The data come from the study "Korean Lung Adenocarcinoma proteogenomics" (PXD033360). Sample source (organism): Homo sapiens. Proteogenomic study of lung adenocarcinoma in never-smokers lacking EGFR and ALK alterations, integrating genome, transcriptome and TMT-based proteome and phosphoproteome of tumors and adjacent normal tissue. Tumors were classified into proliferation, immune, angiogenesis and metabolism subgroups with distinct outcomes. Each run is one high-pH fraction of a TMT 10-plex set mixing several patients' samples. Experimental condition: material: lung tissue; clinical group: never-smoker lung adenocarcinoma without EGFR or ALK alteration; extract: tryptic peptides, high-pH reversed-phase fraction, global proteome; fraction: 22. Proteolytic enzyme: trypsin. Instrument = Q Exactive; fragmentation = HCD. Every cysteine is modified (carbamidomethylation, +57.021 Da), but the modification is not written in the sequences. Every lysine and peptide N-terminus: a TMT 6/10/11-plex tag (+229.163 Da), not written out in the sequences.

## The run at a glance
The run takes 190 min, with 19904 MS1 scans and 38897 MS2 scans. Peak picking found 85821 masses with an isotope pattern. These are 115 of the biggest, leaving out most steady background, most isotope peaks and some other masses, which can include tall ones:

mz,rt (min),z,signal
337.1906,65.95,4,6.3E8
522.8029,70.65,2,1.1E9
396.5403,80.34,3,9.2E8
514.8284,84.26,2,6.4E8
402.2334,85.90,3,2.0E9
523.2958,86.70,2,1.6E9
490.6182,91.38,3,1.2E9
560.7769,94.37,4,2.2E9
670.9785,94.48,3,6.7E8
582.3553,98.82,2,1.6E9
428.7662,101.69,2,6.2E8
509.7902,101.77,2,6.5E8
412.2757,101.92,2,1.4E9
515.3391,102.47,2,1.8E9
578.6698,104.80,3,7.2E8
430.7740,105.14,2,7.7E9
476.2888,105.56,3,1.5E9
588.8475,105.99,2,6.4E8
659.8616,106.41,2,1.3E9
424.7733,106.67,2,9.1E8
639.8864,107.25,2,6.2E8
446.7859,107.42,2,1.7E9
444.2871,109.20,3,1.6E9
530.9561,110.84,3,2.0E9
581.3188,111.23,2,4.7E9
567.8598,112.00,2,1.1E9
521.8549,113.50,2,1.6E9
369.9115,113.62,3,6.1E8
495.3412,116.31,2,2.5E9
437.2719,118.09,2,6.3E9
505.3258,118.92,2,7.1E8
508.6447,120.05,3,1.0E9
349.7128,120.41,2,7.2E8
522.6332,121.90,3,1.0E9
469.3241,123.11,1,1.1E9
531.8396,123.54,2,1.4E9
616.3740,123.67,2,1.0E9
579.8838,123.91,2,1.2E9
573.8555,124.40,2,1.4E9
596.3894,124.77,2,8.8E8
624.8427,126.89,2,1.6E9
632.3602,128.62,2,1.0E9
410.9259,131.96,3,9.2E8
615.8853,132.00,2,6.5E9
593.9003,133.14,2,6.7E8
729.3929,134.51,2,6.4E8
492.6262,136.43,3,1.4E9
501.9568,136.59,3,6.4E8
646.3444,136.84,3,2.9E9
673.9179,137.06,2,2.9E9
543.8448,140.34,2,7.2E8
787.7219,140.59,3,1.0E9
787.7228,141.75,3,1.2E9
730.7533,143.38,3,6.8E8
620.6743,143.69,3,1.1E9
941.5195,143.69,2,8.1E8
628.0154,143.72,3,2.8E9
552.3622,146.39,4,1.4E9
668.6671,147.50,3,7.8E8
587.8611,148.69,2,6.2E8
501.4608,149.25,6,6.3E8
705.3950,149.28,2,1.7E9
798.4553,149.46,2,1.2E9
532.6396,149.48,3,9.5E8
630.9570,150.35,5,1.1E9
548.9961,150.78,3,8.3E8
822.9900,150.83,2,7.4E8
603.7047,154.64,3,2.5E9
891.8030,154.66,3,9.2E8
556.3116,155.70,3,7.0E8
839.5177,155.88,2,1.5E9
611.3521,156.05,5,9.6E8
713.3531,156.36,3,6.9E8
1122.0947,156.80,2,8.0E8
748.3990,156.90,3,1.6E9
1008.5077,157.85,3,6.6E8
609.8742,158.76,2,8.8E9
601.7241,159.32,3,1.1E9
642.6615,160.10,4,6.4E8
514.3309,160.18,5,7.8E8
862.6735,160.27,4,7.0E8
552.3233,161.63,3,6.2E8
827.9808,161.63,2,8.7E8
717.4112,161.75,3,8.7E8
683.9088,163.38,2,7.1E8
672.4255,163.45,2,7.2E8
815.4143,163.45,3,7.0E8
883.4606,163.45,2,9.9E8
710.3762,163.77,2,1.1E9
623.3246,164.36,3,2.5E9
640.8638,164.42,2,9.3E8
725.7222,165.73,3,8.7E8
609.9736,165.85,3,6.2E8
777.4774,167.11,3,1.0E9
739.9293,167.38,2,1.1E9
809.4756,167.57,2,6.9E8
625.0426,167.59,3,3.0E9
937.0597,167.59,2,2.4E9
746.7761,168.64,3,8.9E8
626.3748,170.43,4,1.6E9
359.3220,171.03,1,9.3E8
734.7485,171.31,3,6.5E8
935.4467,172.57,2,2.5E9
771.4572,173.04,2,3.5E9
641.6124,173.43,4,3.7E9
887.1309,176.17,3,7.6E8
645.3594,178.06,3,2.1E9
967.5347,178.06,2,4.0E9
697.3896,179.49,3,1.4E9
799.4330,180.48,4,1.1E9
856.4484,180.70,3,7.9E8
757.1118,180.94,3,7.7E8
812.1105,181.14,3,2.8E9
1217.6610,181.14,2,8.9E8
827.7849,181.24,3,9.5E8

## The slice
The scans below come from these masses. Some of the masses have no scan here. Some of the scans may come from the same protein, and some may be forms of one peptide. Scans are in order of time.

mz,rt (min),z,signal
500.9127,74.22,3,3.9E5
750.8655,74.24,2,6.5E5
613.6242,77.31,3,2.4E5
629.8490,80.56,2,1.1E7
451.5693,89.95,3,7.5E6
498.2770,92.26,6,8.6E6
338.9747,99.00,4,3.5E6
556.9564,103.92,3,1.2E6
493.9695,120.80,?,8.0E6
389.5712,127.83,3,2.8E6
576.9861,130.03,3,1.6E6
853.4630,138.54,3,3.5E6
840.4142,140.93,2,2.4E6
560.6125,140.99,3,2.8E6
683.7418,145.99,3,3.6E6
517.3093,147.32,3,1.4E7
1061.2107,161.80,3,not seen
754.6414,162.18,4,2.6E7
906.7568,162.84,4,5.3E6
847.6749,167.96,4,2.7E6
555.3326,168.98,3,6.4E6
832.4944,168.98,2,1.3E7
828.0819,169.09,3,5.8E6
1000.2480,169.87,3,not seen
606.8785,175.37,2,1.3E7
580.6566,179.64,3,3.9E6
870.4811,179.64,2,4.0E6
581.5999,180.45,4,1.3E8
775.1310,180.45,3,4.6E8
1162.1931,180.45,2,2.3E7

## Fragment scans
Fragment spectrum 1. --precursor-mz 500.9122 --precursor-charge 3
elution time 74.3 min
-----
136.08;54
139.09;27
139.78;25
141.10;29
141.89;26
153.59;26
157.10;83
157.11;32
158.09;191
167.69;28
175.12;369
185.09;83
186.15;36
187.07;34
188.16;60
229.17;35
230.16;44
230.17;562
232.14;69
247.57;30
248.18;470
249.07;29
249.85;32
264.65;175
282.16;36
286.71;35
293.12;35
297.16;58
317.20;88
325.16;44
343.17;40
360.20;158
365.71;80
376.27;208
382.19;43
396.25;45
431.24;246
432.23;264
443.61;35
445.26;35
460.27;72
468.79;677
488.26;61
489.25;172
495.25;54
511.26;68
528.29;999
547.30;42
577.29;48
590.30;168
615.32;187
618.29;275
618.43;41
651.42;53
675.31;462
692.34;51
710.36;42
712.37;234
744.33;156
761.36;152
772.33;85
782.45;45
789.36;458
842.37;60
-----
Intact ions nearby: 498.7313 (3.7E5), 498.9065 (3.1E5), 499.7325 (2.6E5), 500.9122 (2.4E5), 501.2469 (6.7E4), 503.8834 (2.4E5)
Explained peaks:
* 528.29 = y5
* 230.17 = cleaved tag
* 675.31 = b5
* 789.36 = b6
* 175.12 = y1
* 618.29 = b4
* 432.23 = b2
* 431.24 = y4
* 712.37 = y7
* 158.09 = y1-NH3
* 615.32 = y6
* 264.65 = y5(2+)
* 489.25 = b3
* 590.30 = a4
* 360.20 = y3
* 761.36 = a6
* 317.20 = b1
* 772.33 = b6-NH3
* 157.10 = internal PS-CO
* 185.09 = internal PS
* 232.14 = y2
* 511.26 = y5-NH3
* 297.16 = internal PAQ
* 343.17 = y3-NH3
* 187.07 = internal GE
* 157.11 = y1-H2O
Best candidate: SDGEGNPSPAQGR, 0.99

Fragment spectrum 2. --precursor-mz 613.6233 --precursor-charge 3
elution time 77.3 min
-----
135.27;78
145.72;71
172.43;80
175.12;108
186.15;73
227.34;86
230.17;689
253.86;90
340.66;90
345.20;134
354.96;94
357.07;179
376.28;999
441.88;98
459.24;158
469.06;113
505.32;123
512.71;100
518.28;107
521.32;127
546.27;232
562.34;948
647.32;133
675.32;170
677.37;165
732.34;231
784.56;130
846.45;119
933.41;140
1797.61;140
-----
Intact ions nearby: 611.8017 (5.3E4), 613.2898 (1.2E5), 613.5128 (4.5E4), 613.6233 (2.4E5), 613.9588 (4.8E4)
Explained peaks:
* 376.28 = y1
* 562.34 = y3
* 230.17 = cleaved tag
* 546.27 = b4
* 732.34 = b6
* 675.32 = b5
* 677.37 = y4
* 459.24 = b3
* 933.41 = b9
* 345.20 = b1
* 647.32 = a5
* 505.32 = y2
* 518.28 = a4
Best candidate: DGGSEGSGGNNDGEK picked at isotope +1, 0.98

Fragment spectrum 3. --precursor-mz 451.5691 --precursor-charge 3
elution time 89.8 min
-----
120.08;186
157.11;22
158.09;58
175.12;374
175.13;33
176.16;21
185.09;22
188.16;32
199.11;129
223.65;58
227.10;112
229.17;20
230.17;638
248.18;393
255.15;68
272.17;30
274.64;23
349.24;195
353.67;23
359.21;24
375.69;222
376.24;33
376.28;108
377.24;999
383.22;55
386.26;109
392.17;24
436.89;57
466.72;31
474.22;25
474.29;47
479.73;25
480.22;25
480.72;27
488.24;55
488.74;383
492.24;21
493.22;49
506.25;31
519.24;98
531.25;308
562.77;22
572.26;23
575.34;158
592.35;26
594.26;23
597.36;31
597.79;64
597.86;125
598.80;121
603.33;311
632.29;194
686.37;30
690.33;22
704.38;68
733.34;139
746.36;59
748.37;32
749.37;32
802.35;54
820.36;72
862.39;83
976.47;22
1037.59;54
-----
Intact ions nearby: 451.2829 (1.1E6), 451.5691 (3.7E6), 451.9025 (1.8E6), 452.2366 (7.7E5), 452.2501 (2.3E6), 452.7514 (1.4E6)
Explained peaks:
* 377.24 = b1
* 230.17 = cleaved tag
* 488.74 = y8(2+)
* 175.12 = y1
* 603.33 = b3
* 531.25 = y4-NH3
* 375.69 = y6(2+)
* 349.24 = a1
* 632.29 = y5-NH3
* 120.08 = imm(F)
* 575.34 = a3
* 733.34 = y6-NH3
* 199.11 = internal PE-CO
* 227.10 = internal PE
* 862.39 = y7-NH3
* 704.38 = b4
* 158.09 = y1-NH3
* 474.29 = b2
* 686.37 = b4-H2O
* 480.72 = y8-NH3(2+) 13C
* 474.22 = y3-NH3
* 479.73 = y8-H2O(2+)
* 480.22 = y8-NH3(2+)
* 274.64 = y4(2+)
* 976.47 = y8
* 157.11 = y1-H2O
Best candidate: FPETTGCRR, 0.99

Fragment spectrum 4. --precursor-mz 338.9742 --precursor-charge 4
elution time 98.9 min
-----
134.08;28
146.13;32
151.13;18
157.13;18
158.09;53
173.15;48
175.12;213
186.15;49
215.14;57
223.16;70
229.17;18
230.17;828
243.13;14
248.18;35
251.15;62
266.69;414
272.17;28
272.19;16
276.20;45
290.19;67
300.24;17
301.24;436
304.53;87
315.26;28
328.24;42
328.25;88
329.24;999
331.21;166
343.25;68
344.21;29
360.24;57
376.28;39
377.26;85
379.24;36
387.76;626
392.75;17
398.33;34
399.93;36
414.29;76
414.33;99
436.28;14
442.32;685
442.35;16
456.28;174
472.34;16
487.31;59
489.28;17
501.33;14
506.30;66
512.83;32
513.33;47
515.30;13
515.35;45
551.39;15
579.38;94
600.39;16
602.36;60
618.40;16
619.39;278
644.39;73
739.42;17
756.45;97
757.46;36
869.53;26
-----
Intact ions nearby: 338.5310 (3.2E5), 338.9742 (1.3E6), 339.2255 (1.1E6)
Explained peaks:
* 329.24 = b1
* 230.17 = cleaved tag
* 442.32 = b2
* 387.76 = y4(2+)
* 301.24 = a1
* 266.69 = y2(2+)
* 175.12 = y1
* 456.28 = y5(2+)
* 331.21 = y3(2+)
* 414.33 = a2
* 579.38 = b3
* 304.53 = y5(3+)
* 644.39 = y3-NH3
* 223.16 = internal LH-CO
* 290.19 = b3(2+)
* 251.15 = internal LH
* 487.31 = internal EK
* 215.14 = internal LE-CO
* 158.09 = y1-NH3
* 515.35 = y2-NH3
* 379.24 = y4-NH3(2+)
* 512.83 = y6(2+)
* 600.39 = internal LEK
* 551.39 = a3
* 243.13 = internal LE
Best candidate: VLHLEKR, 0.99

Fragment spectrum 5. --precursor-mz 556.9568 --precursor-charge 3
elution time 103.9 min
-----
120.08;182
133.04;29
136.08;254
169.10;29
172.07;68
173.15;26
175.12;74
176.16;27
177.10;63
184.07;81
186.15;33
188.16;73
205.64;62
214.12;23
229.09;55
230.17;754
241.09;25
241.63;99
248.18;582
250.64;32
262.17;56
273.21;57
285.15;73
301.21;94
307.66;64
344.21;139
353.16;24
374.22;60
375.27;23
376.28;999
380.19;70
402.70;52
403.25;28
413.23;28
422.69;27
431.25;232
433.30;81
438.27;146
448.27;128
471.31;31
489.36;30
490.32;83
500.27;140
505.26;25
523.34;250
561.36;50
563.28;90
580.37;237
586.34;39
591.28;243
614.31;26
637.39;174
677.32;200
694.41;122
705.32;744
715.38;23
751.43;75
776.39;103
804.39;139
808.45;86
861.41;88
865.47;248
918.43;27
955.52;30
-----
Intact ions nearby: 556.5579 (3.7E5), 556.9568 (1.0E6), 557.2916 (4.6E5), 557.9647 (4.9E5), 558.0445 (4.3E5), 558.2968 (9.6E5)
Explained peaks:
* 376.28 = y1
* 230.17 = cleaved tag
* 705.32 = b4
* 523.34 = y2
* 865.47 = y8
* 591.28 = b3
* 580.37 = y3
* 431.25 = b2
* 677.32 = a4
* 120.08 = imm(F)
* 637.39 = y4
* 804.39 = b5
* 344.21 = b1
* 694.41 = y5
* 776.39 = a5
* 563.28 = a3
* 861.41 = b6
* 808.45 = y7
* 751.43 = y6
* 172.07 = internal GGG
* 262.17 = y2(2+)
* 229.09 = internal GGGG
* 133.04 = imm(C(cam))
* 413.23 = b2-H2O
* 403.25 = a2
* 918.43 = b7
* 214.12 = internal NV
Best candidate: NSCNVGGGGGGFK, 0.99

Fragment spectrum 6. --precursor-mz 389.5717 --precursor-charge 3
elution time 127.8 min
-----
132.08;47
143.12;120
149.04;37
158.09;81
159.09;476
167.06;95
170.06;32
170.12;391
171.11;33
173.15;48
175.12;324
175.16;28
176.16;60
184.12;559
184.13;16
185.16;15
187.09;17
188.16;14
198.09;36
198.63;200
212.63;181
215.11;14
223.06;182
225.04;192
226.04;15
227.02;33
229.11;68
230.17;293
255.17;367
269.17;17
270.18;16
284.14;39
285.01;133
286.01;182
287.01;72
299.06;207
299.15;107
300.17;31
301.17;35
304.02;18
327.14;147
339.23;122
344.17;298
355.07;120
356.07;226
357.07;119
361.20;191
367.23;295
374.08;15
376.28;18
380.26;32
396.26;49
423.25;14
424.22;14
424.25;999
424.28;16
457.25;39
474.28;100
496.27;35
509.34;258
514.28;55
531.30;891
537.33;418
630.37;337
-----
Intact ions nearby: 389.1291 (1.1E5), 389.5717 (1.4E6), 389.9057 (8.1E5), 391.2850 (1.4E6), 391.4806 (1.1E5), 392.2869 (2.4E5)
Explained peaks:
* 424.25 = b2
* 531.30 = y4
* 184.12 = b1(2+)
* 159.09 = imm(W)
* 537.33 = b3
* 630.37 = y5
* 175.12 = y1
* 344.17 = y2-NH3
* 367.23 = b1
* 230.17 = cleaved tag
* 509.34 = a3
* 361.20 = y2
* 212.63 = b2(2+)
* 339.23 = a1
* 143.12 = internal GL-CO
* 474.28 = y3
* 158.09 = y1-NH3
* 514.28 = y4-NH3
* 396.26 = a2
* 457.25 = y3-NH3
* 171.11 = internal GL
* 300.17 = internal LW
* 269.17 = b3(2+)
* 270.18 = internal GLV
Best candidate: HGLVGLWR, 0.99

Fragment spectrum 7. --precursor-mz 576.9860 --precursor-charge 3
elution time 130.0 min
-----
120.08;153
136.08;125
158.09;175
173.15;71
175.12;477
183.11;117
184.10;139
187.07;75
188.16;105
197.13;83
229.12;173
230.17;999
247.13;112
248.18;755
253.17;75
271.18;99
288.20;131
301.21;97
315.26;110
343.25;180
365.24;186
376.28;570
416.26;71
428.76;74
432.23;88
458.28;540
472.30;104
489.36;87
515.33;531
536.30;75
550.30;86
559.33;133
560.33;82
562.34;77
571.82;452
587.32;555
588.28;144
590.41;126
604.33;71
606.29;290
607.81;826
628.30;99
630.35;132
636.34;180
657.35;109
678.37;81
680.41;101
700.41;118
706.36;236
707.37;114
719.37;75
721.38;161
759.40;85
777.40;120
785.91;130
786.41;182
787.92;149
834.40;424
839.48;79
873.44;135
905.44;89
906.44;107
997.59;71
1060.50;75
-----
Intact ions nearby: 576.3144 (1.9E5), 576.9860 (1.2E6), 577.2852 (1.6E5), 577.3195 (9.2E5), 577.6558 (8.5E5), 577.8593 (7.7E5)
Explained peaks:
* 230.17 = cleaved tag
* 607.81 = b8(2+)
* 587.32 = b3
* 458.28 = b2
* 515.33 = y4
* 175.12 = y1
* 571.82 = y9(2+)
* 343.25 = b1
* 636.34 = y10(2+)
* 158.09 = y1-NH3
* 721.38 = b10(2+)
* 873.44 = y7
* 559.33 = a3
* 630.35 = y5
* 288.20 = y2
* 700.41 = b4
* 315.26 = a1
* 657.35 = b9(2+)
* 271.18 = y2-NH3
* 550.30 = b7(2+)
* 759.40 = y6
* 839.48 = b5-NH3
* 428.76 = b5(2+)
* 416.26 = y3
Best candidate: IDELRNEDVQLR, 0.99

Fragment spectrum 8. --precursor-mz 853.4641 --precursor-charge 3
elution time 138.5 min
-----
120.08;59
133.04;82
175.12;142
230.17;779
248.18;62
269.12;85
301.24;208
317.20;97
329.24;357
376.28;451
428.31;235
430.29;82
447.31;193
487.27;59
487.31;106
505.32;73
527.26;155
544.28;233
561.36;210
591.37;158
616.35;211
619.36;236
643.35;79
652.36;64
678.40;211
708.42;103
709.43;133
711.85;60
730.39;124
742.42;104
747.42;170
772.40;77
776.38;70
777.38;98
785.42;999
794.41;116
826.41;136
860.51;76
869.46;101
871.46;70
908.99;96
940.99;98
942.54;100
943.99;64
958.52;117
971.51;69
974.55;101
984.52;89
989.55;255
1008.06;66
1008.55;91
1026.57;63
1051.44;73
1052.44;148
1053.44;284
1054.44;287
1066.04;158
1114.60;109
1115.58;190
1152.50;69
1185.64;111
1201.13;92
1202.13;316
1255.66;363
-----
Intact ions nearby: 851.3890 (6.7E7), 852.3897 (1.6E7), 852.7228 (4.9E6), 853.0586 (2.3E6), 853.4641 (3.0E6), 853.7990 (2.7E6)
Explained peaks:
* 785.42 = y15(2+)
* 230.17 = cleaved tag
* 1255.66 = y12
* 329.24 = b1
* 989.55 = b7
* 428.31 = b2
* 544.28 = y5
* 678.40 = b4
* 301.24 = a1
* 1115.58 = y21(2+)
* 1066.04 = y20(2+)
* 591.37 = b3
* 527.26 = y5-NH3
* 175.12 = y1
* 958.52 = b16(2+)
* 742.42 = y7
* 942.54 = y9
* 940.99 = y18(2+)
* 908.99 = b15(2+)
* 1008.55 = b17(2+) 13C
* 984.52 = y19(2+)
* 269.12 = internal PGN
* 643.35 = y6
* 1008.06 = b17(2+)
* 652.36 = b10(2+)
Best candidate: VVYSPVDGTRPSESIVVPGNTR, 0.99

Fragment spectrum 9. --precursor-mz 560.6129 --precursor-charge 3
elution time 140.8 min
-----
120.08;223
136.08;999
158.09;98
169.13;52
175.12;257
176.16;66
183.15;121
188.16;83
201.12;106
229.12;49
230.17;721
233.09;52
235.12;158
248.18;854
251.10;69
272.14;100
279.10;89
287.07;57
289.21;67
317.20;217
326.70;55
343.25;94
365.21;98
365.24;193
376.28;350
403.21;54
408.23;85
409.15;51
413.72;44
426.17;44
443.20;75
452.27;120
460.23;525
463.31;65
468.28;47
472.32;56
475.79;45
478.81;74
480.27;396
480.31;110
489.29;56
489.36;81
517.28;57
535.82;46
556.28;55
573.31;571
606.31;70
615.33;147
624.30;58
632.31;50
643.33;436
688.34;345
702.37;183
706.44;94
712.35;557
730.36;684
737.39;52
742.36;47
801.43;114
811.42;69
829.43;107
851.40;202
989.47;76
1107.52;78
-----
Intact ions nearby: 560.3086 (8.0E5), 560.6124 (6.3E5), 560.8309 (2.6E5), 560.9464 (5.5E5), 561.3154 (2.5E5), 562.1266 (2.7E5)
Explained peaks:
* 136.08 = imm(Y)
* 230.17 = cleaved tag
* 730.36 = b4
* 573.31 = y5
* 712.35 = b4-H2O
* 460.23 = y4
* 643.33 = b3
* 480.27 = b2
* 688.34 = y6
* 175.12 = y1
* 317.20 = b1
* 851.40 = y7
* 702.37 = a4
* 615.33 = a3
* 452.27 = a2
* 801.43 = a5
* 829.43 = b5
* 201.12 = internal DL-CO
* 272.14 = y2-NH3
* 158.09 = y1-NH3
* 279.10 = internal YD
* 1107.52 = b7
* 443.20 = y4-NH3
* 251.10 = internal YS
* 811.42 = b5-H2O
* 289.21 = a1
* 556.28 = y5-NH3
* 403.21 = y3
* 233.09 = internal YS-H2O
* 229.12 = internal DL
Best candidate: SYYSVYDLGNNR, 0.99

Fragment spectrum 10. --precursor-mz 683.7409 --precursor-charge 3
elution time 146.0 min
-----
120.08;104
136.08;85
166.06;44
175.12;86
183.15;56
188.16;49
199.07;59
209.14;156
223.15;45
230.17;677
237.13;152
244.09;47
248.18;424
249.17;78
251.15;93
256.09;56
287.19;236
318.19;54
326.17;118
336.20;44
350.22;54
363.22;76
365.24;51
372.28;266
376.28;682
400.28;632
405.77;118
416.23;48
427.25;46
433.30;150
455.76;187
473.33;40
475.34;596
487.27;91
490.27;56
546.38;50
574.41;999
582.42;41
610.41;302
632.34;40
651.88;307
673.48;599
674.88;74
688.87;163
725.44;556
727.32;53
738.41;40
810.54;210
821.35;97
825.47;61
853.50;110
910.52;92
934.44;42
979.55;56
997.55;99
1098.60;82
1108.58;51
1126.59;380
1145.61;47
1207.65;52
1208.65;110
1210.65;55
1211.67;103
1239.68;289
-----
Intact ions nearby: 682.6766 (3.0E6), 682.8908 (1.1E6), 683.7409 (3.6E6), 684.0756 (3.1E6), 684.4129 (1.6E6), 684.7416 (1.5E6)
Explained peaks:
* 574.41 = y3
* 376.28 = y1
* 230.17 = cleaved tag
* 400.28 = b2
* 673.48 = y4
* 475.34 = y2
* 725.44 = b5
* 1126.59 = b9
* 610.41 = b4
* 1239.68 = b10
* 372.28 = a2
* 287.19 = b1
* 810.54 = y5
* 688.87 = b11(2+)
* 209.14 = internal HV-CO
* 237.13 = internal HV
* 326.17 = internal PLD
* 405.77 = y5(2+)
* 853.50 = b6
* 997.55 = b8
* 251.15 = internal LH
* 910.52 = b7
* 1098.60 = a9
* 825.47 = y13(2+)
* 979.55 = b8-H2O
* 350.22 = internal LHV
* 1108.58 = b9-H2O
* 244.09 = internal DQ
* 223.15 = internal LH-CO
* 336.20 = internal HVV
* 582.42 = a4
* 738.41 = b12(2+)
Best candidate: GIPLDQGSELHVVVK, 0.99

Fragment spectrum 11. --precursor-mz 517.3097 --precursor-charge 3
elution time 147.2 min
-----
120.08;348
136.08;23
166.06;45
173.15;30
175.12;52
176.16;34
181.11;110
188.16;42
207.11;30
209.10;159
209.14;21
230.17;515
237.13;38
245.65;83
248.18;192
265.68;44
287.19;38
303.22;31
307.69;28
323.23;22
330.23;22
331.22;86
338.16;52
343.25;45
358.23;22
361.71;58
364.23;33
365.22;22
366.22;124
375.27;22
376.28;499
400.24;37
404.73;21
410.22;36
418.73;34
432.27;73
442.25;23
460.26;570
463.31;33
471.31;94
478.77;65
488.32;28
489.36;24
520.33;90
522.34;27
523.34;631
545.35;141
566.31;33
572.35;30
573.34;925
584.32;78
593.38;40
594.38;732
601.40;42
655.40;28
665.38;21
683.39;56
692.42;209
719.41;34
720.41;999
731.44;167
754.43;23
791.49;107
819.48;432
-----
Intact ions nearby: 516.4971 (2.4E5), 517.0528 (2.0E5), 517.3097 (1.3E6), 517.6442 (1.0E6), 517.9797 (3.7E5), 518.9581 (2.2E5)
Explained peaks:
* 720.41 = b4
* 573.34 = b3
* 594.38 = y3
* 523.34 = y2
* 460.26 = b2
* 230.17 = cleaved tag
* 376.28 = y1
* 819.48 = b5
* 120.08 = imm(F)
* 692.42 = a4
* 731.44 = y4
* 209.10 = internal HA
* 545.35 = a3
* 366.22 = y4(2+)
* 181.11 = internal HA-CO
* 791.49 = a5
* 331.22 = b1
* 432.27 = a2
* 478.77 = b6(2+)
* 237.13 = internal VH
* 303.22 = a1
* 442.25 = b2-H2O
* 209.14 = internal VH-CO
Best candidate: TELFVHAFK, 0.99

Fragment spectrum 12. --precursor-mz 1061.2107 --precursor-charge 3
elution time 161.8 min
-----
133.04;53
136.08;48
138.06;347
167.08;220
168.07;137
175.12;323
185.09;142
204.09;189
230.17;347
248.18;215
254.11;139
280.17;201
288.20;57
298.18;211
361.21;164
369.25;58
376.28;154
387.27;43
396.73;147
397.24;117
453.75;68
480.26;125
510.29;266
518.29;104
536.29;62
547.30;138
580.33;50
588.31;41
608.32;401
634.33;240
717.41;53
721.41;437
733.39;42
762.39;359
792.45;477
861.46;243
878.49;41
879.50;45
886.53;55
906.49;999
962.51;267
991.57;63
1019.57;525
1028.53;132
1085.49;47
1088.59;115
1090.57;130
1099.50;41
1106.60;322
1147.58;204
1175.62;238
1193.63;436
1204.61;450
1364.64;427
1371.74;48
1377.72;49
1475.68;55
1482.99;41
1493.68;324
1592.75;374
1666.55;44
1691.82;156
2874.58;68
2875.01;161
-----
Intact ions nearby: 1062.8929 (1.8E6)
Explained peaks:
* 906.49 = b6
* 1019.57 = b7
* 792.45 = b5
* 1204.61 = y11
* 721.41 = b4
* 1193.63 = b9
* 1364.64 = y12
* 608.32 = b3
* 1592.75 = y14
* 762.39 = y6
* 230.17 = cleaved tag
* 1493.68 = y13
* 175.12 = y1
* 1106.60 = b8
* 962.51 = y8
* 861.46 = y7
* 634.33 = y5
* 1175.62 = b9-H2O
* 167.08 = internal SP-H2O
* 298.18 = internal PSL
* 1147.58 = y10
* 280.17 = internal PSL-H2O
* 1691.82 = y15
* 185.09 = internal SP
* 547.30 = y4
* 1090.57 = y9
* 480.26 = b2
* 397.24 = internal PSLV
* 1088.59 = b8-H2O
* 991.57 = a7
* 288.20 = y2
* 1475.68 = y13-H2O
* 133.04 = imm(C(cam))
* 580.33 = a3
* 1377.72 = b11
* 136.08 = imm(Y)
* 387.27 = y3
Best candidate: SYQLANISSPSLVVECGGQTVQSCVIR, 0.99

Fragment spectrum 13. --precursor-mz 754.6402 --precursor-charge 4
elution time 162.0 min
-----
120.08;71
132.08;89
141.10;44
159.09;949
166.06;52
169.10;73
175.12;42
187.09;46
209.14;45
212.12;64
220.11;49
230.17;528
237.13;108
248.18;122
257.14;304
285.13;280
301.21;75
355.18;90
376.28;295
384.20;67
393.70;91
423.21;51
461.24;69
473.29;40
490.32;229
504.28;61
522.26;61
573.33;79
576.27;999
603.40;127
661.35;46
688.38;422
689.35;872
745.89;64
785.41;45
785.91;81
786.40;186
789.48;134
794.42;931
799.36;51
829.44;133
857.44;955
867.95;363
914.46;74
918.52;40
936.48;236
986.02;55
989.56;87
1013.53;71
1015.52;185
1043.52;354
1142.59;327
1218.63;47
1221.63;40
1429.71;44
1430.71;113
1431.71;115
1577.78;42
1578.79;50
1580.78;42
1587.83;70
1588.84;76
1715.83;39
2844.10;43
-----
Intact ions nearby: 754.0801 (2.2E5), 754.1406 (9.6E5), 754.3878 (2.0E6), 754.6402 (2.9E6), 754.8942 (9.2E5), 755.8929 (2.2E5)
Explained peaks:
* 576.27 = b3
* 857.44 = b6
* 159.09 = imm(W)
* 794.42 = y11(2+)
* 689.35 = b4
* 230.17 = cleaved tag
* 688.38 = y9(2+)
* 867.95 = y12(2+)
* 1043.52 = b7
* 1142.59 = b8
* 257.14 = internal HF-CO
* 376.28 = y1
* 285.13 = internal HF
* 936.48 = y13(2+)
* 490.32 = y2
* 786.40 = b5
* 1015.52 = a7
* 789.48 = y4
* 829.44 = a6
* 603.40 = y3
* 237.13 = internal VH
* 355.18 = internal PAW
* 989.56 = y6
* 785.91 = y11-NH3(2+)
* 573.33 = y7(2+)
* 1588.84 = y11 13C
* 301.21 = b1
* 169.10 = internal PA
* 120.08 = imm(F)
* 1587.83 = y11
* 461.24 = b2
* 384.20 = internal VHF
* 745.89 = y10(2+)
* 986.02 = y14(2+)
* 423.21 = internal WVH
* 661.35 = a4
* 209.14 = internal VH-CO
* 785.41 = y11-H2O(2+)
* 141.10 = internal PA-CO
* 473.29 = y2-NH3
* 918.52 = y5
Best candidate: ACDLPAWVHFPDTERAEWLNK picked at isotope +2, 0.99

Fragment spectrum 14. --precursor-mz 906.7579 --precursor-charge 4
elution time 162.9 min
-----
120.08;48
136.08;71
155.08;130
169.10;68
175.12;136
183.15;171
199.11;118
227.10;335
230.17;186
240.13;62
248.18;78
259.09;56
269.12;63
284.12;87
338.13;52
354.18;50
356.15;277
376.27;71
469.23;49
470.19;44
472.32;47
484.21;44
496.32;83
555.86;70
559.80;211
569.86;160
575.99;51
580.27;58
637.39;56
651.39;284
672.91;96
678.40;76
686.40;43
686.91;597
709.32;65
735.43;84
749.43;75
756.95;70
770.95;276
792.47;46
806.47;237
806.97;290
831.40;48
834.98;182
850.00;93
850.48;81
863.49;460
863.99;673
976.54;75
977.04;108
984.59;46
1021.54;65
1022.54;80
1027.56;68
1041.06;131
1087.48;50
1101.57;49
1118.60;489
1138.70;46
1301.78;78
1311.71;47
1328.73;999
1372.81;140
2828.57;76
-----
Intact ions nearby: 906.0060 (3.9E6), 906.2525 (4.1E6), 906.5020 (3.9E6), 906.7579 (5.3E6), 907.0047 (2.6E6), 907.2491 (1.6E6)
Explained peaks:
* 1328.73 = y12
* 863.99 = b12(2+) 13C
* 686.91 = b7(2+)
* 1118.60 = y10
* 863.49 = b12(2+)
* 227.10 = internal PE
* 806.97 = b10(2+) 13C
* 651.39 = b6(2+)
* 356.15 = internal PEE
* 770.95 = b9(2+)
* 806.47 = b10(2+)
* 559.80 = y10(2+)
* 230.17 = cleaved tag
* 834.98 = b11(2+)
* 569.86 = b5(2+)
* 1372.81 = b7
* 175.12 = y1
* 1041.06 = b15(2+)
* 155.08 = internal GP
* 199.11 = internal PE-CO
* 977.04 = b14(2+) 13C
* 284.12 = internal GPE
* 735.43 = b8(2+)
* 496.32 = b4(2+)
* 850.48 = y7
* 1022.54 = y9 13C
* 1301.78 = b6
* 678.40 = b7-NH3(2+)
* 976.54 = b14(2+)
* 749.43 = y6
* 136.08 = imm(Y)
* 169.10 = internal AP
* 1021.54 = y9
* 269.12 = internal PGN
* 240.13 = internal APA
* 259.09 = internal EE
* 338.13 = internal PEE-H2O
* 354.18 = internal PAAGG
* 1101.57 = y10-NH3
* 469.23 = internal PEEL
* 120.08 = imm(F)
* 472.32 = y4
* 1311.71 = y12-NH3
* 1138.70 = b5
* 484.21 = internal PGNTN
Best candidate: QYKLFYAPAAGGPEELVPIPGNTNYAILR picked at isotope +3, 0.98

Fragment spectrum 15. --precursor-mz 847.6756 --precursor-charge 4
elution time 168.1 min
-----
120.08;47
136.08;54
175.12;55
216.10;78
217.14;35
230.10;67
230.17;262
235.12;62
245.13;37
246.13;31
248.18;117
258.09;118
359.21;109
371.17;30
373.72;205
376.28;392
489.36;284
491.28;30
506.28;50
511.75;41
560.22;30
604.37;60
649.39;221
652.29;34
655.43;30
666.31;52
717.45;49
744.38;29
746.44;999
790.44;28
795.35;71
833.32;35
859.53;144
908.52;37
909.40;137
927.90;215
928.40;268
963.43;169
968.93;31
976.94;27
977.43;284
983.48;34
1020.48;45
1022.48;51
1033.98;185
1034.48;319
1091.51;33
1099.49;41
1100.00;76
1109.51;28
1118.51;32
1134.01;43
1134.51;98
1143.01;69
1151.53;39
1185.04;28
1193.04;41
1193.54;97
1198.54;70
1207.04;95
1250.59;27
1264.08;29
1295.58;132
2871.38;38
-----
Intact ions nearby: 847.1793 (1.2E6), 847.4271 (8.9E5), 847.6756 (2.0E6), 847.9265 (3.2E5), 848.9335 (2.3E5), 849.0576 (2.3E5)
Explained peaks:
* 746.44 = y4
* 376.28 = y1
* 1034.48 = b15(2+) 13C
* 489.36 = y2
* 977.43 = b14(2+)
* 928.40 = b13(2+) 13C
* 230.17 = cleaved tag
* 649.39 = y3
* 927.90 = b13(2+)
* 373.72 = y4(2+)
* 1033.98 = b15(2+)
* 859.53 = y5
* 909.40 = b5
* 1295.58 = b9
* 258.09 = internal PC
* 359.21 = b1
* 1134.51 = b17-NH3(2+)
* 1207.04 = b18(2+)
* 216.10 = internal SQ
* 1100.00 = b16(2+) 13C
* 795.35 = b4
* 1143.01 = b17(2+)
* 230.10 = internal PC-CO
* 666.31 = b3
* 1022.48 = b6
* 506.28 = b2
* 120.08 = imm(F)
* 1134.01 = b17-H2O(2+)
* 1099.49 = b16(2+)
* 245.13 = internal IM
* 217.14 = internal IM-CO
* 1091.51 = b7-H2O
* 968.93 = b14-NH3(2+)
* 560.22 = internal CREN
* 371.17 = internal LPC
* 1109.51 = b7
Best candidate: EFCENLSADCRENVIMSQILPCIK picked at isotope +3, 0.95

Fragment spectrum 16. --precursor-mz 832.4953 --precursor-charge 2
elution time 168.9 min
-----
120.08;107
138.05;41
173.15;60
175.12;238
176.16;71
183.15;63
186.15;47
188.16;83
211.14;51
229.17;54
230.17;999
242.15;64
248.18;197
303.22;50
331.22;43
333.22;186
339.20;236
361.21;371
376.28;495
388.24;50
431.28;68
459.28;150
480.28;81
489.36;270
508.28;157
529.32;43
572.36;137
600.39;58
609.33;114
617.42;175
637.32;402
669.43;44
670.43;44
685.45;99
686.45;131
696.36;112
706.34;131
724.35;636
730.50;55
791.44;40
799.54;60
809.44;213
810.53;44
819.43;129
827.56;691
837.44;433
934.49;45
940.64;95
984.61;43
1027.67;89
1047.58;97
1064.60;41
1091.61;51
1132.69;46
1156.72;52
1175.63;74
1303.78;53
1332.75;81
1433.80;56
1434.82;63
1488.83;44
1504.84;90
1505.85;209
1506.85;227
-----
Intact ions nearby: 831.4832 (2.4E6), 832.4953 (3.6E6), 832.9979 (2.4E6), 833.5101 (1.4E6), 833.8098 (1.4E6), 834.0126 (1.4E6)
Explained peaks:
* 230.17 = cleaved tag
* 827.56 = y5
* 724.35 = b4
* 376.28 = y1
* 837.44 = b5
* 637.32 = b3
* 361.21 = b1
* 489.36 = y2
* 339.20 = internal PLQ
* 809.44 = a5
* 333.22 = a1
* 617.42 = y3
* 508.28 = b2
* 706.34 = b4-H2O
* 819.43 = b5-H2O
* 609.33 = a3
* 696.36 = a4
* 120.08 = imm(F)
* 1047.58 = b7
* 940.64 = y6
* 1027.67 = y7
* 480.28 = a2
* 1175.63 = b8
* 242.15 = internal LQ
* 183.15 = internal LP-CO
* 600.39 = y3-NH3
* 730.50 = y4
* 1303.78 = y9
* 1156.72 = y8
* 211.14 = internal LP
* 934.49 = b6
* 810.53 = y5-NH3
Best candidate: MFESLPLQIK, 0.99

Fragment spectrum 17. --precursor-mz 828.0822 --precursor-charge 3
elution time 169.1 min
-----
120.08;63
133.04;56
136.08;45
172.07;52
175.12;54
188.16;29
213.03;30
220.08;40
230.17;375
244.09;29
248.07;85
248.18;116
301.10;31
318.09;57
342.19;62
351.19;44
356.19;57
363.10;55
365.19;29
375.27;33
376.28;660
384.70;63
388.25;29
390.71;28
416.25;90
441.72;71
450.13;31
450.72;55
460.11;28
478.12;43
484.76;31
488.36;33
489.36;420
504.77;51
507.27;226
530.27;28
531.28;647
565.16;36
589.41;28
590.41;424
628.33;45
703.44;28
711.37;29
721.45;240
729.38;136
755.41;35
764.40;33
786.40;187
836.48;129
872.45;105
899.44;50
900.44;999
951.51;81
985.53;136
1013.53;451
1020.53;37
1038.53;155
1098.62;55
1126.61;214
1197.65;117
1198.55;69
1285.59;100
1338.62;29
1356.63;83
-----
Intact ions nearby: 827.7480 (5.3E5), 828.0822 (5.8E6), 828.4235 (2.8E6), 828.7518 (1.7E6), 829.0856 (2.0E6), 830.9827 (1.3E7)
Explained peaks:
* 900.44 = b6
* 376.28 = y1
* 531.28 = b2
* 1013.53 = b7
* 590.41 = y3
* 489.36 = y2
* 230.17 = cleaved tag
* 721.45 = y4
* 1126.61 = b8
* 786.40 = b5
* 1038.53 = y7
* 729.38 = b4
* 985.53 = a7
* 836.48 = y5
* 1197.65 = b9
* 872.45 = a6
* 1285.59 = y9
* 416.25 = b1
* 248.07 = internal SC
* 1356.63 = y10
* 951.51 = y6
* 318.09 = internal SDD
* 133.04 = imm(C(cam))
* 363.10 = internal CSD
* 1098.62 = a8
* 172.07 = internal GN
* 628.33 = b3
* 478.12 = internal CSDD
* 220.08 = internal SC-CO
* 1020.53 = y7-H2O
* 450.13 = internal SCSD
* 1338.62 = y10-H2O
* 388.25 = a1
* 711.37 = b4-H2O
* 703.44 = y4-H2O
Best candidate: WDPTGNLLASCSDDMTLK, 0.99

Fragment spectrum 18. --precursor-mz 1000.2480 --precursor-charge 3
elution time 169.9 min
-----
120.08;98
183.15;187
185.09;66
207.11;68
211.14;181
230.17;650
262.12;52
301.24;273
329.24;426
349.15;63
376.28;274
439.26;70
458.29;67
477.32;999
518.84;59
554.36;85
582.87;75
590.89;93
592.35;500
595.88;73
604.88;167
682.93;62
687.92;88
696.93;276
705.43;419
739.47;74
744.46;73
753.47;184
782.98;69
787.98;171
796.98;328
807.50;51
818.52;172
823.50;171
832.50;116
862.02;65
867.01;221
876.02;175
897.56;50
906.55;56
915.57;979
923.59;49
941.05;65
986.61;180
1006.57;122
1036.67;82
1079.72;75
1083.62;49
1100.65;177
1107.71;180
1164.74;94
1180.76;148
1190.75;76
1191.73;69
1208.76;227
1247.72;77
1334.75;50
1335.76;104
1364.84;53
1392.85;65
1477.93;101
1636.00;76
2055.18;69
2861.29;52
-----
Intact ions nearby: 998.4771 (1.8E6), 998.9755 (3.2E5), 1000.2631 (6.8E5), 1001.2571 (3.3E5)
Explained peaks:
* 477.32 = y2
* 915.57 = y6
* 230.17 = cleaved tag
* 592.35 = y3
* 329.24 = b1
* 705.43 = y4
* 796.98 = b13(2+)
* 696.93 = b11(2+)
* 376.28 = y1
* 301.24 = a1
* 1208.76 = b9
* 867.01 = b15-H2O(2+)
* 183.15 = internal PL-CO
* 753.47 = b12(2+)
* 211.14 = internal PL
* 986.61 = y7
* 1107.71 = b8
* 1100.65 = y8
* 876.02 = b15(2+)
* 818.52 = y5
* 787.98 = b13-H2O(2+)
* 823.50 = b14-H2O(2+)
* 604.88 = b9(2+)
* 1180.76 = a9
* 1006.57 = b17(2+)
* 832.50 = b14(2+)
* 1335.76 = y10 13C
* 120.08 = imm(F)
* 687.92 = b11-H2O(2+)
* 554.36 = b8(2+)
* 1036.67 = b7
* 1247.72 = y9
* 1190.75 = b9-H2O
* 1079.72 = a8
* 595.88 = b9-H2O(2+)
* 744.46 = b12-H2O(2+)
* 439.26 = internal PLLD
* 1191.73 = b9-NH3
* 458.29 = y6(2+)
* 185.09 = internal PS
* 941.05 = b16-NH3(2+)
* 1392.85 = b11
* 349.15 = internal SFN
* 518.84 = b7(2+)
* 906.55 = b6-NH3
* 1364.84 = a11
* 262.12 = internal FN
* 807.50 = b5-NH3
* 1334.75 = y10
* 897.56 = y6-H2O
* 923.59 = b6
* 1083.62 = y8-NH3
Best candidate: VPLREVLATPSLSASFNAPLLDTK picked at isotope +1, 0.99

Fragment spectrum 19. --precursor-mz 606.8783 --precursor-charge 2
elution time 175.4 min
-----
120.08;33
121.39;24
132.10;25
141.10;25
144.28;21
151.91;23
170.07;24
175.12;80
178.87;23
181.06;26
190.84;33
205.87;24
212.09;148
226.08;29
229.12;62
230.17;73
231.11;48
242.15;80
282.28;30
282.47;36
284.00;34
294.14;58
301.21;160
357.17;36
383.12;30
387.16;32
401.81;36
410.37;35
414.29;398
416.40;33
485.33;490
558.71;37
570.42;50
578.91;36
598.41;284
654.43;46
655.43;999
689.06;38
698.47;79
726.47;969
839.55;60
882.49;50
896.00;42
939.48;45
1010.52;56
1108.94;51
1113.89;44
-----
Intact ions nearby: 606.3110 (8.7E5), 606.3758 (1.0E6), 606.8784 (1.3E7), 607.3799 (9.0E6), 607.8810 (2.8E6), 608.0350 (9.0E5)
Explained peaks:
* 655.43 = b5
* 726.47 = b6
* 485.33 = b3
* 414.29 = b2
* 598.41 = b4
* 301.21 = b1
* 242.15 = internal LQ
* 698.47 = a6
* 230.17 = cleaved tag
* 229.12 = y2-NH3
* 839.55 = b7
* 570.42 = a4
* 357.17 = y3-NH3
* 132.10 = y1
Best candidate: ALALGALQNI, 0.99

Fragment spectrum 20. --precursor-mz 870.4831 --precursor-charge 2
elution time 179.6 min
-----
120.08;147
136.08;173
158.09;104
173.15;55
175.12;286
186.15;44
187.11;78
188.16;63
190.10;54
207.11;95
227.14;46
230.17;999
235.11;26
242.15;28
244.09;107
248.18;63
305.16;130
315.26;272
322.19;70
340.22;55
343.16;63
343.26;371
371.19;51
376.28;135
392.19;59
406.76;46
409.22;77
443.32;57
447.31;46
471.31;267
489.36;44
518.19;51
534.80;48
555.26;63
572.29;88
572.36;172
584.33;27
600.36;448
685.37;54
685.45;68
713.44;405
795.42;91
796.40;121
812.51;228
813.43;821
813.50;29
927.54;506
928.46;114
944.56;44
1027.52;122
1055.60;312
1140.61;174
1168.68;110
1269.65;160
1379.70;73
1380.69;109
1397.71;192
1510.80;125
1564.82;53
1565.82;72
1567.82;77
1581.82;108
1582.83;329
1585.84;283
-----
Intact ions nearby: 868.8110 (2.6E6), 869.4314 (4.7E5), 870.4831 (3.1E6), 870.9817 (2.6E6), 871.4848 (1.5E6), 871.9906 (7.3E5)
Explained peaks:
* 230.17 = cleaved tag
* 813.43 = y6
* 927.54 = b6
* 600.36 = b3
* 713.44 = b4
* 343.26 = b1
* 1055.60 = b7
* 175.12 = y1
* 315.26 = a1
* 471.31 = b2
* 812.51 = b5
* 1397.71 = y11
* 1140.61 = y9
* 136.08 = imm(Y)
* 572.36 = a3
* 1269.65 = y10
* 120.08 = imm(F)
* 305.16 = y2-NH3
* 1027.52 = y8
* 796.40 = y6-NH3
* 928.46 = y7
* 1168.68 = b8
* 1380.69 = y11-NH3
* 244.09 = internal DQ
* 158.09 = y1-NH3
* 207.11 = internal SF-CO
* 795.42 = y6-H2O
* 572.29 = y4
* 409.22 = y3
* 1379.70 = y11-H2O
* 322.19 = y2
* 685.45 = a4
* 343.16 = internal VDQ
* 555.26 = y4-NH3
* 392.19 = y3-NH3
* 443.32 = a2
* 685.37 = y5
* 371.19 = internal QEL
* 242.15 = internal QL
* 235.11 = internal SF
Best candidate: LQELVDQLYSFR, 0.99

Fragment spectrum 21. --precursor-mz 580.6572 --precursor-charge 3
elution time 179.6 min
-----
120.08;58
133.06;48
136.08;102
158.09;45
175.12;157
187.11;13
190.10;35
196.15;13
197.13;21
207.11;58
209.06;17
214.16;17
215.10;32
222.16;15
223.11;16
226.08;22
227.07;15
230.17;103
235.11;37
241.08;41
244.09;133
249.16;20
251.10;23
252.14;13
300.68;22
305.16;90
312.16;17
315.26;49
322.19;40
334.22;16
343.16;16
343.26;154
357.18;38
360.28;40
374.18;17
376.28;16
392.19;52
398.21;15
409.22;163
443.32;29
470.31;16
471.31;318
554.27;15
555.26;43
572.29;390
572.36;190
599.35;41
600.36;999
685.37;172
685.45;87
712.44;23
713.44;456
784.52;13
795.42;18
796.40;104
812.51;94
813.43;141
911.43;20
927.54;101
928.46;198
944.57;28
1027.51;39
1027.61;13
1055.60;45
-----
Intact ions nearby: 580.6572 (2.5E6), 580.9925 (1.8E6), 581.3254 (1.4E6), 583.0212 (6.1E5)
Same neutral mass as scan 20, in a different charge state and at about the same time. The peaks in common include that scan's b7, y1, y2, y3, y4, y5, y6 and y7.
Explained peaks:
* 600.36 = b3
* 713.44 = b4
* 572.29 = y4
* 471.31 = b2
* 928.46 = y7
* 572.36 = a3
* 685.37 = y5
* 409.22 = y3
* 175.12 = y1
* 343.26 = b1
* 813.43 = y6
* 244.09 = internal DQ
* 796.40 = y6-NH3
* 230.17 = cleaved tag
* 136.08 = imm(Y)
* 927.54 = b6
* 812.51 = b5
* 305.16 = y2-NH3
* 685.45 = a4
* 120.08 = imm(F)
* 207.11 = internal SF-CO
* 392.19 = y3-NH3
* 315.26 = a1
* 1055.60 = b7
* 158.09 = y1-NH3
* 555.26 = y4-NH3
* 322.19 = y2
* 357.18 = internal DQL
* 235.11 = internal SF
* 215.10 = internal VD
* 443.32 = a2
* 251.10 = internal YS
* 911.43 = y7-NH3
* 795.42 = y6-H2O
* 343.16 = internal VDQ
* 223.11 = internal YS-CO
* 398.21 = y6-H2O(2+)
* 554.27 = y4-H2O
* 187.11 = internal VD-CO
* 784.52 = a5
* 1027.61 = a7
Best candidate: LQELVDQLYSFR, 0.99

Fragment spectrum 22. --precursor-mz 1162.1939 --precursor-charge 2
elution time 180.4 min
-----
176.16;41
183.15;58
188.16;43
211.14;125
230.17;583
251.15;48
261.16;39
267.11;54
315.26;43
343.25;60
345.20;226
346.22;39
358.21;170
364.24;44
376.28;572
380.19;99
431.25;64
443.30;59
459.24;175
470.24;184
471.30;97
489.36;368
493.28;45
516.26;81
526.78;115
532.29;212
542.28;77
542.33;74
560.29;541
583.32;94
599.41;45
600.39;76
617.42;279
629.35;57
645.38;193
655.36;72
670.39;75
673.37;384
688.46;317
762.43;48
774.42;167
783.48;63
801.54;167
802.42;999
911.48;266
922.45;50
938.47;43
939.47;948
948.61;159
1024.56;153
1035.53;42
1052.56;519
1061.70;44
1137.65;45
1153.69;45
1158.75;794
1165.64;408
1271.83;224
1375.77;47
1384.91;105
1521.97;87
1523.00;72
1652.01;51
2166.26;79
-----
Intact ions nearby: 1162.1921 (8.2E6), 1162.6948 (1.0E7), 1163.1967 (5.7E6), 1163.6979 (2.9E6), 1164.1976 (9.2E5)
Explained peaks:
* 802.42 = b5
* 939.47 = b6
* 1158.75 = y8
* 230.17 = cleaved tag
* 376.28 = y1
* 560.29 = b3
* 1052.56 = b7
* 1165.64 = b8
* 673.37 = b4
* 489.36 = y2
* 688.46 = y4
* 617.42 = y3
* 911.48 = a6
* 345.20 = b1
* 1271.83 = y9
* 532.29 = a3
* 645.38 = a4
* 459.24 = b2
* 358.21 = internal PLF
* 801.54 = y5
* 774.42 = a5
* 948.61 = y6
* 1024.56 = a7
* 211.14 = internal LP
* 1384.91 = y10
* 380.19 = internal IEH
* 471.30 = internal LPLF
* 583.32 = b8(2+)
* 1521.97 = y11
* 542.28 = b3-H2O
* 600.39 = y3-NH3
* 670.39 = internal PLFLAQ
* 542.33 = internal PLFLA
* 655.36 = b4-H2O
* 431.25 = a2
* 183.15 = internal LP-CO
* 267.11 = internal EH
* 922.45 = b6-NH3
* 251.15 = internal HL
* 1375.77 = b10
* 1137.65 = a8
* 493.28 = internal IEHL
* 1153.69 = p-NH3(2+)
* 599.41 = y3-H2O
* 1061.70 = y7
* 364.24 = internal HLL
* 1035.53 = b7-NH3
* 261.16 = internal LF
Best candidate: DNTIEHLLPLFLAQLK, 0.99

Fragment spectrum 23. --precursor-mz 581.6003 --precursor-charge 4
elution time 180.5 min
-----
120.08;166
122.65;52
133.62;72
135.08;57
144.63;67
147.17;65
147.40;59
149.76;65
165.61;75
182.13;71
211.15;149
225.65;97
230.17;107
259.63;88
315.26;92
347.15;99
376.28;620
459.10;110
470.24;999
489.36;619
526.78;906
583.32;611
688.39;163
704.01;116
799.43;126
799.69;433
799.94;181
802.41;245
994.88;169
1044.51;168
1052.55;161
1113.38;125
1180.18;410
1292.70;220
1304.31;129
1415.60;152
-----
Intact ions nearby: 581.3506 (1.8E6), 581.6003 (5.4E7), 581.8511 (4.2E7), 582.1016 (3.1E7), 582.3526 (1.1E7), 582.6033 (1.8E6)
The same neutral mass as scan 22, at another charge and at about the same time. The peaks in common include scan 22's b5, b7, b8(2+), y1 and y2.
Explained peaks:
* 470.24 = b6(2+)
* 526.78 = b7(2+)
* 376.28 = y1
* 489.36 = y2
* 583.32 = b8(2+)
* 802.41 = b5
* 120.08 = imm(F)
* 688.39 = b10(2+)
* 1052.55 = b7
* 211.15 = internal LP
* 230.17 = cleaved tag
Best candidate: DNTIEHLLPLFLAQLK, 0.90

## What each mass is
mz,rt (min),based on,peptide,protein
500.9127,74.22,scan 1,SDGEGNPSPAQGR,COL12A1
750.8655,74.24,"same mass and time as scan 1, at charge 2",SDGEGNPSPAQGR,COL12A1
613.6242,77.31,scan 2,DGGSEGSGGNNDGEK picked at isotope +1,INPP4B
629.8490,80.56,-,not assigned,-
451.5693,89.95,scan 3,FPETTGCRR,ASPH
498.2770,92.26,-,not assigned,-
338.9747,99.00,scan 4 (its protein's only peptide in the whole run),VLHLEKR,ESYT2 (rests on one peptide)
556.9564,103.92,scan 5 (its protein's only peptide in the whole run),NSCNVGGGGGGFK,MEPCE (rests on one peptide)
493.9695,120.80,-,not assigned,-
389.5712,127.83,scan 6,HGLVGLWR,SLC25A35
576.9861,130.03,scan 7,IDELRNEDVQLR,PPP2R1A (or a close relative)
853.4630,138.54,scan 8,VVYSPVDGTRPSESIVVPGNTR,COL12A1
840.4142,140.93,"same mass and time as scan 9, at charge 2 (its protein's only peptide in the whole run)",SYYSVYDLGNNR,PGC (rests on one peptide)
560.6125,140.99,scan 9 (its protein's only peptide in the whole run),SYYSVYDLGNNR,PGC (rests on one peptide)
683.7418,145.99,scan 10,GIPLDQGSELHVVVK,DYSF
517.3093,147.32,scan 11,TELFVHAFK,INPP4B
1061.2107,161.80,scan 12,SYQLANISSPSLVVECGGQTVQSCVIR,DYSF
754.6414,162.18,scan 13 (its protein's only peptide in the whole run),ACDLPAWVHFPDTERAEWLNK picked at isotope +2,ESYT2 (rests on one peptide)
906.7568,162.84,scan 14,QYKLFYAPAAGGPEELVPIPGNTNYAILR picked at isotope +3,COL12A1
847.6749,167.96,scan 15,EFCENLSADCRENVIMSQILPCIK picked at isotope +3,PPP2R1A
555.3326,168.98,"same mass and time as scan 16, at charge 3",MFESLPLQIK,INPP4B
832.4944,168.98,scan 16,MFESLPLQIK,INPP4B
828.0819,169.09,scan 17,WDPTGNLLASCSDDMTLK,TBL1XR1
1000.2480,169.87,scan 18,VPLREVLATPSLSASFNAPLLDTK picked at isotope +1,DYSF
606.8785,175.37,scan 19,ALALGALQNI,COL12A1
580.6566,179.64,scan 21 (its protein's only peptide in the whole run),LQELVDQLYSFR,TTC5 (rests on one peptide)
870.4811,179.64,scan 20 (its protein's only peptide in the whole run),LQELVDQLYSFR,TTC5 (rests on one peptide)
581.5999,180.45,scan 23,DNTIEHLLPLFLAQLK,PPP2R1A
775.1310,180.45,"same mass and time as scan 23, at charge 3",DNTIEHLLPLFLAQLK,PPP2R1A
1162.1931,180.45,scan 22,DNTIEHLLPLFLAQLK,PPP2R1A

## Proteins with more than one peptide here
- Scans 1, 8, 14 and 19: 4 peptides of Collagen alpha-1(XII) chain (COL12A1, Q99715). These scans cover residues 1873-1901, 1966-1987, 2009-2021 and 2385-2394 of its 3063 residues.
- Scans 2, 11 and 16: 3 peptides of Inositol polyphosphate 4-phosphatase type II (INPP4B, O15327). These scans cover residues 454-462, 546-560 and 725-734 of its 924 residues.
- Scans 4 and 13: 2 peptides of Extended synaptotagmin-2 (ESYT2, A0FGR8). These scans cover residues 180-200 and 654-660 of its 921 residues.
- Scans 7, 15, 22 and 23: 3 peptides of Serine/threonine-protein phosphatase 2A 65 kDa regulatory subunit A alpha isoform (PPP2R1A, P30153). These scans cover residues 17-28, 308-331 and 359-374 of its 589 residues. 1 of the peptides could also come from a close relative.
- Scans 10, 12 and 18: 3 peptides of Dysferlin (DYSF, O75923). These scans cover residues 56-70, 86-109 and 1346-1372 of its 2080 residues.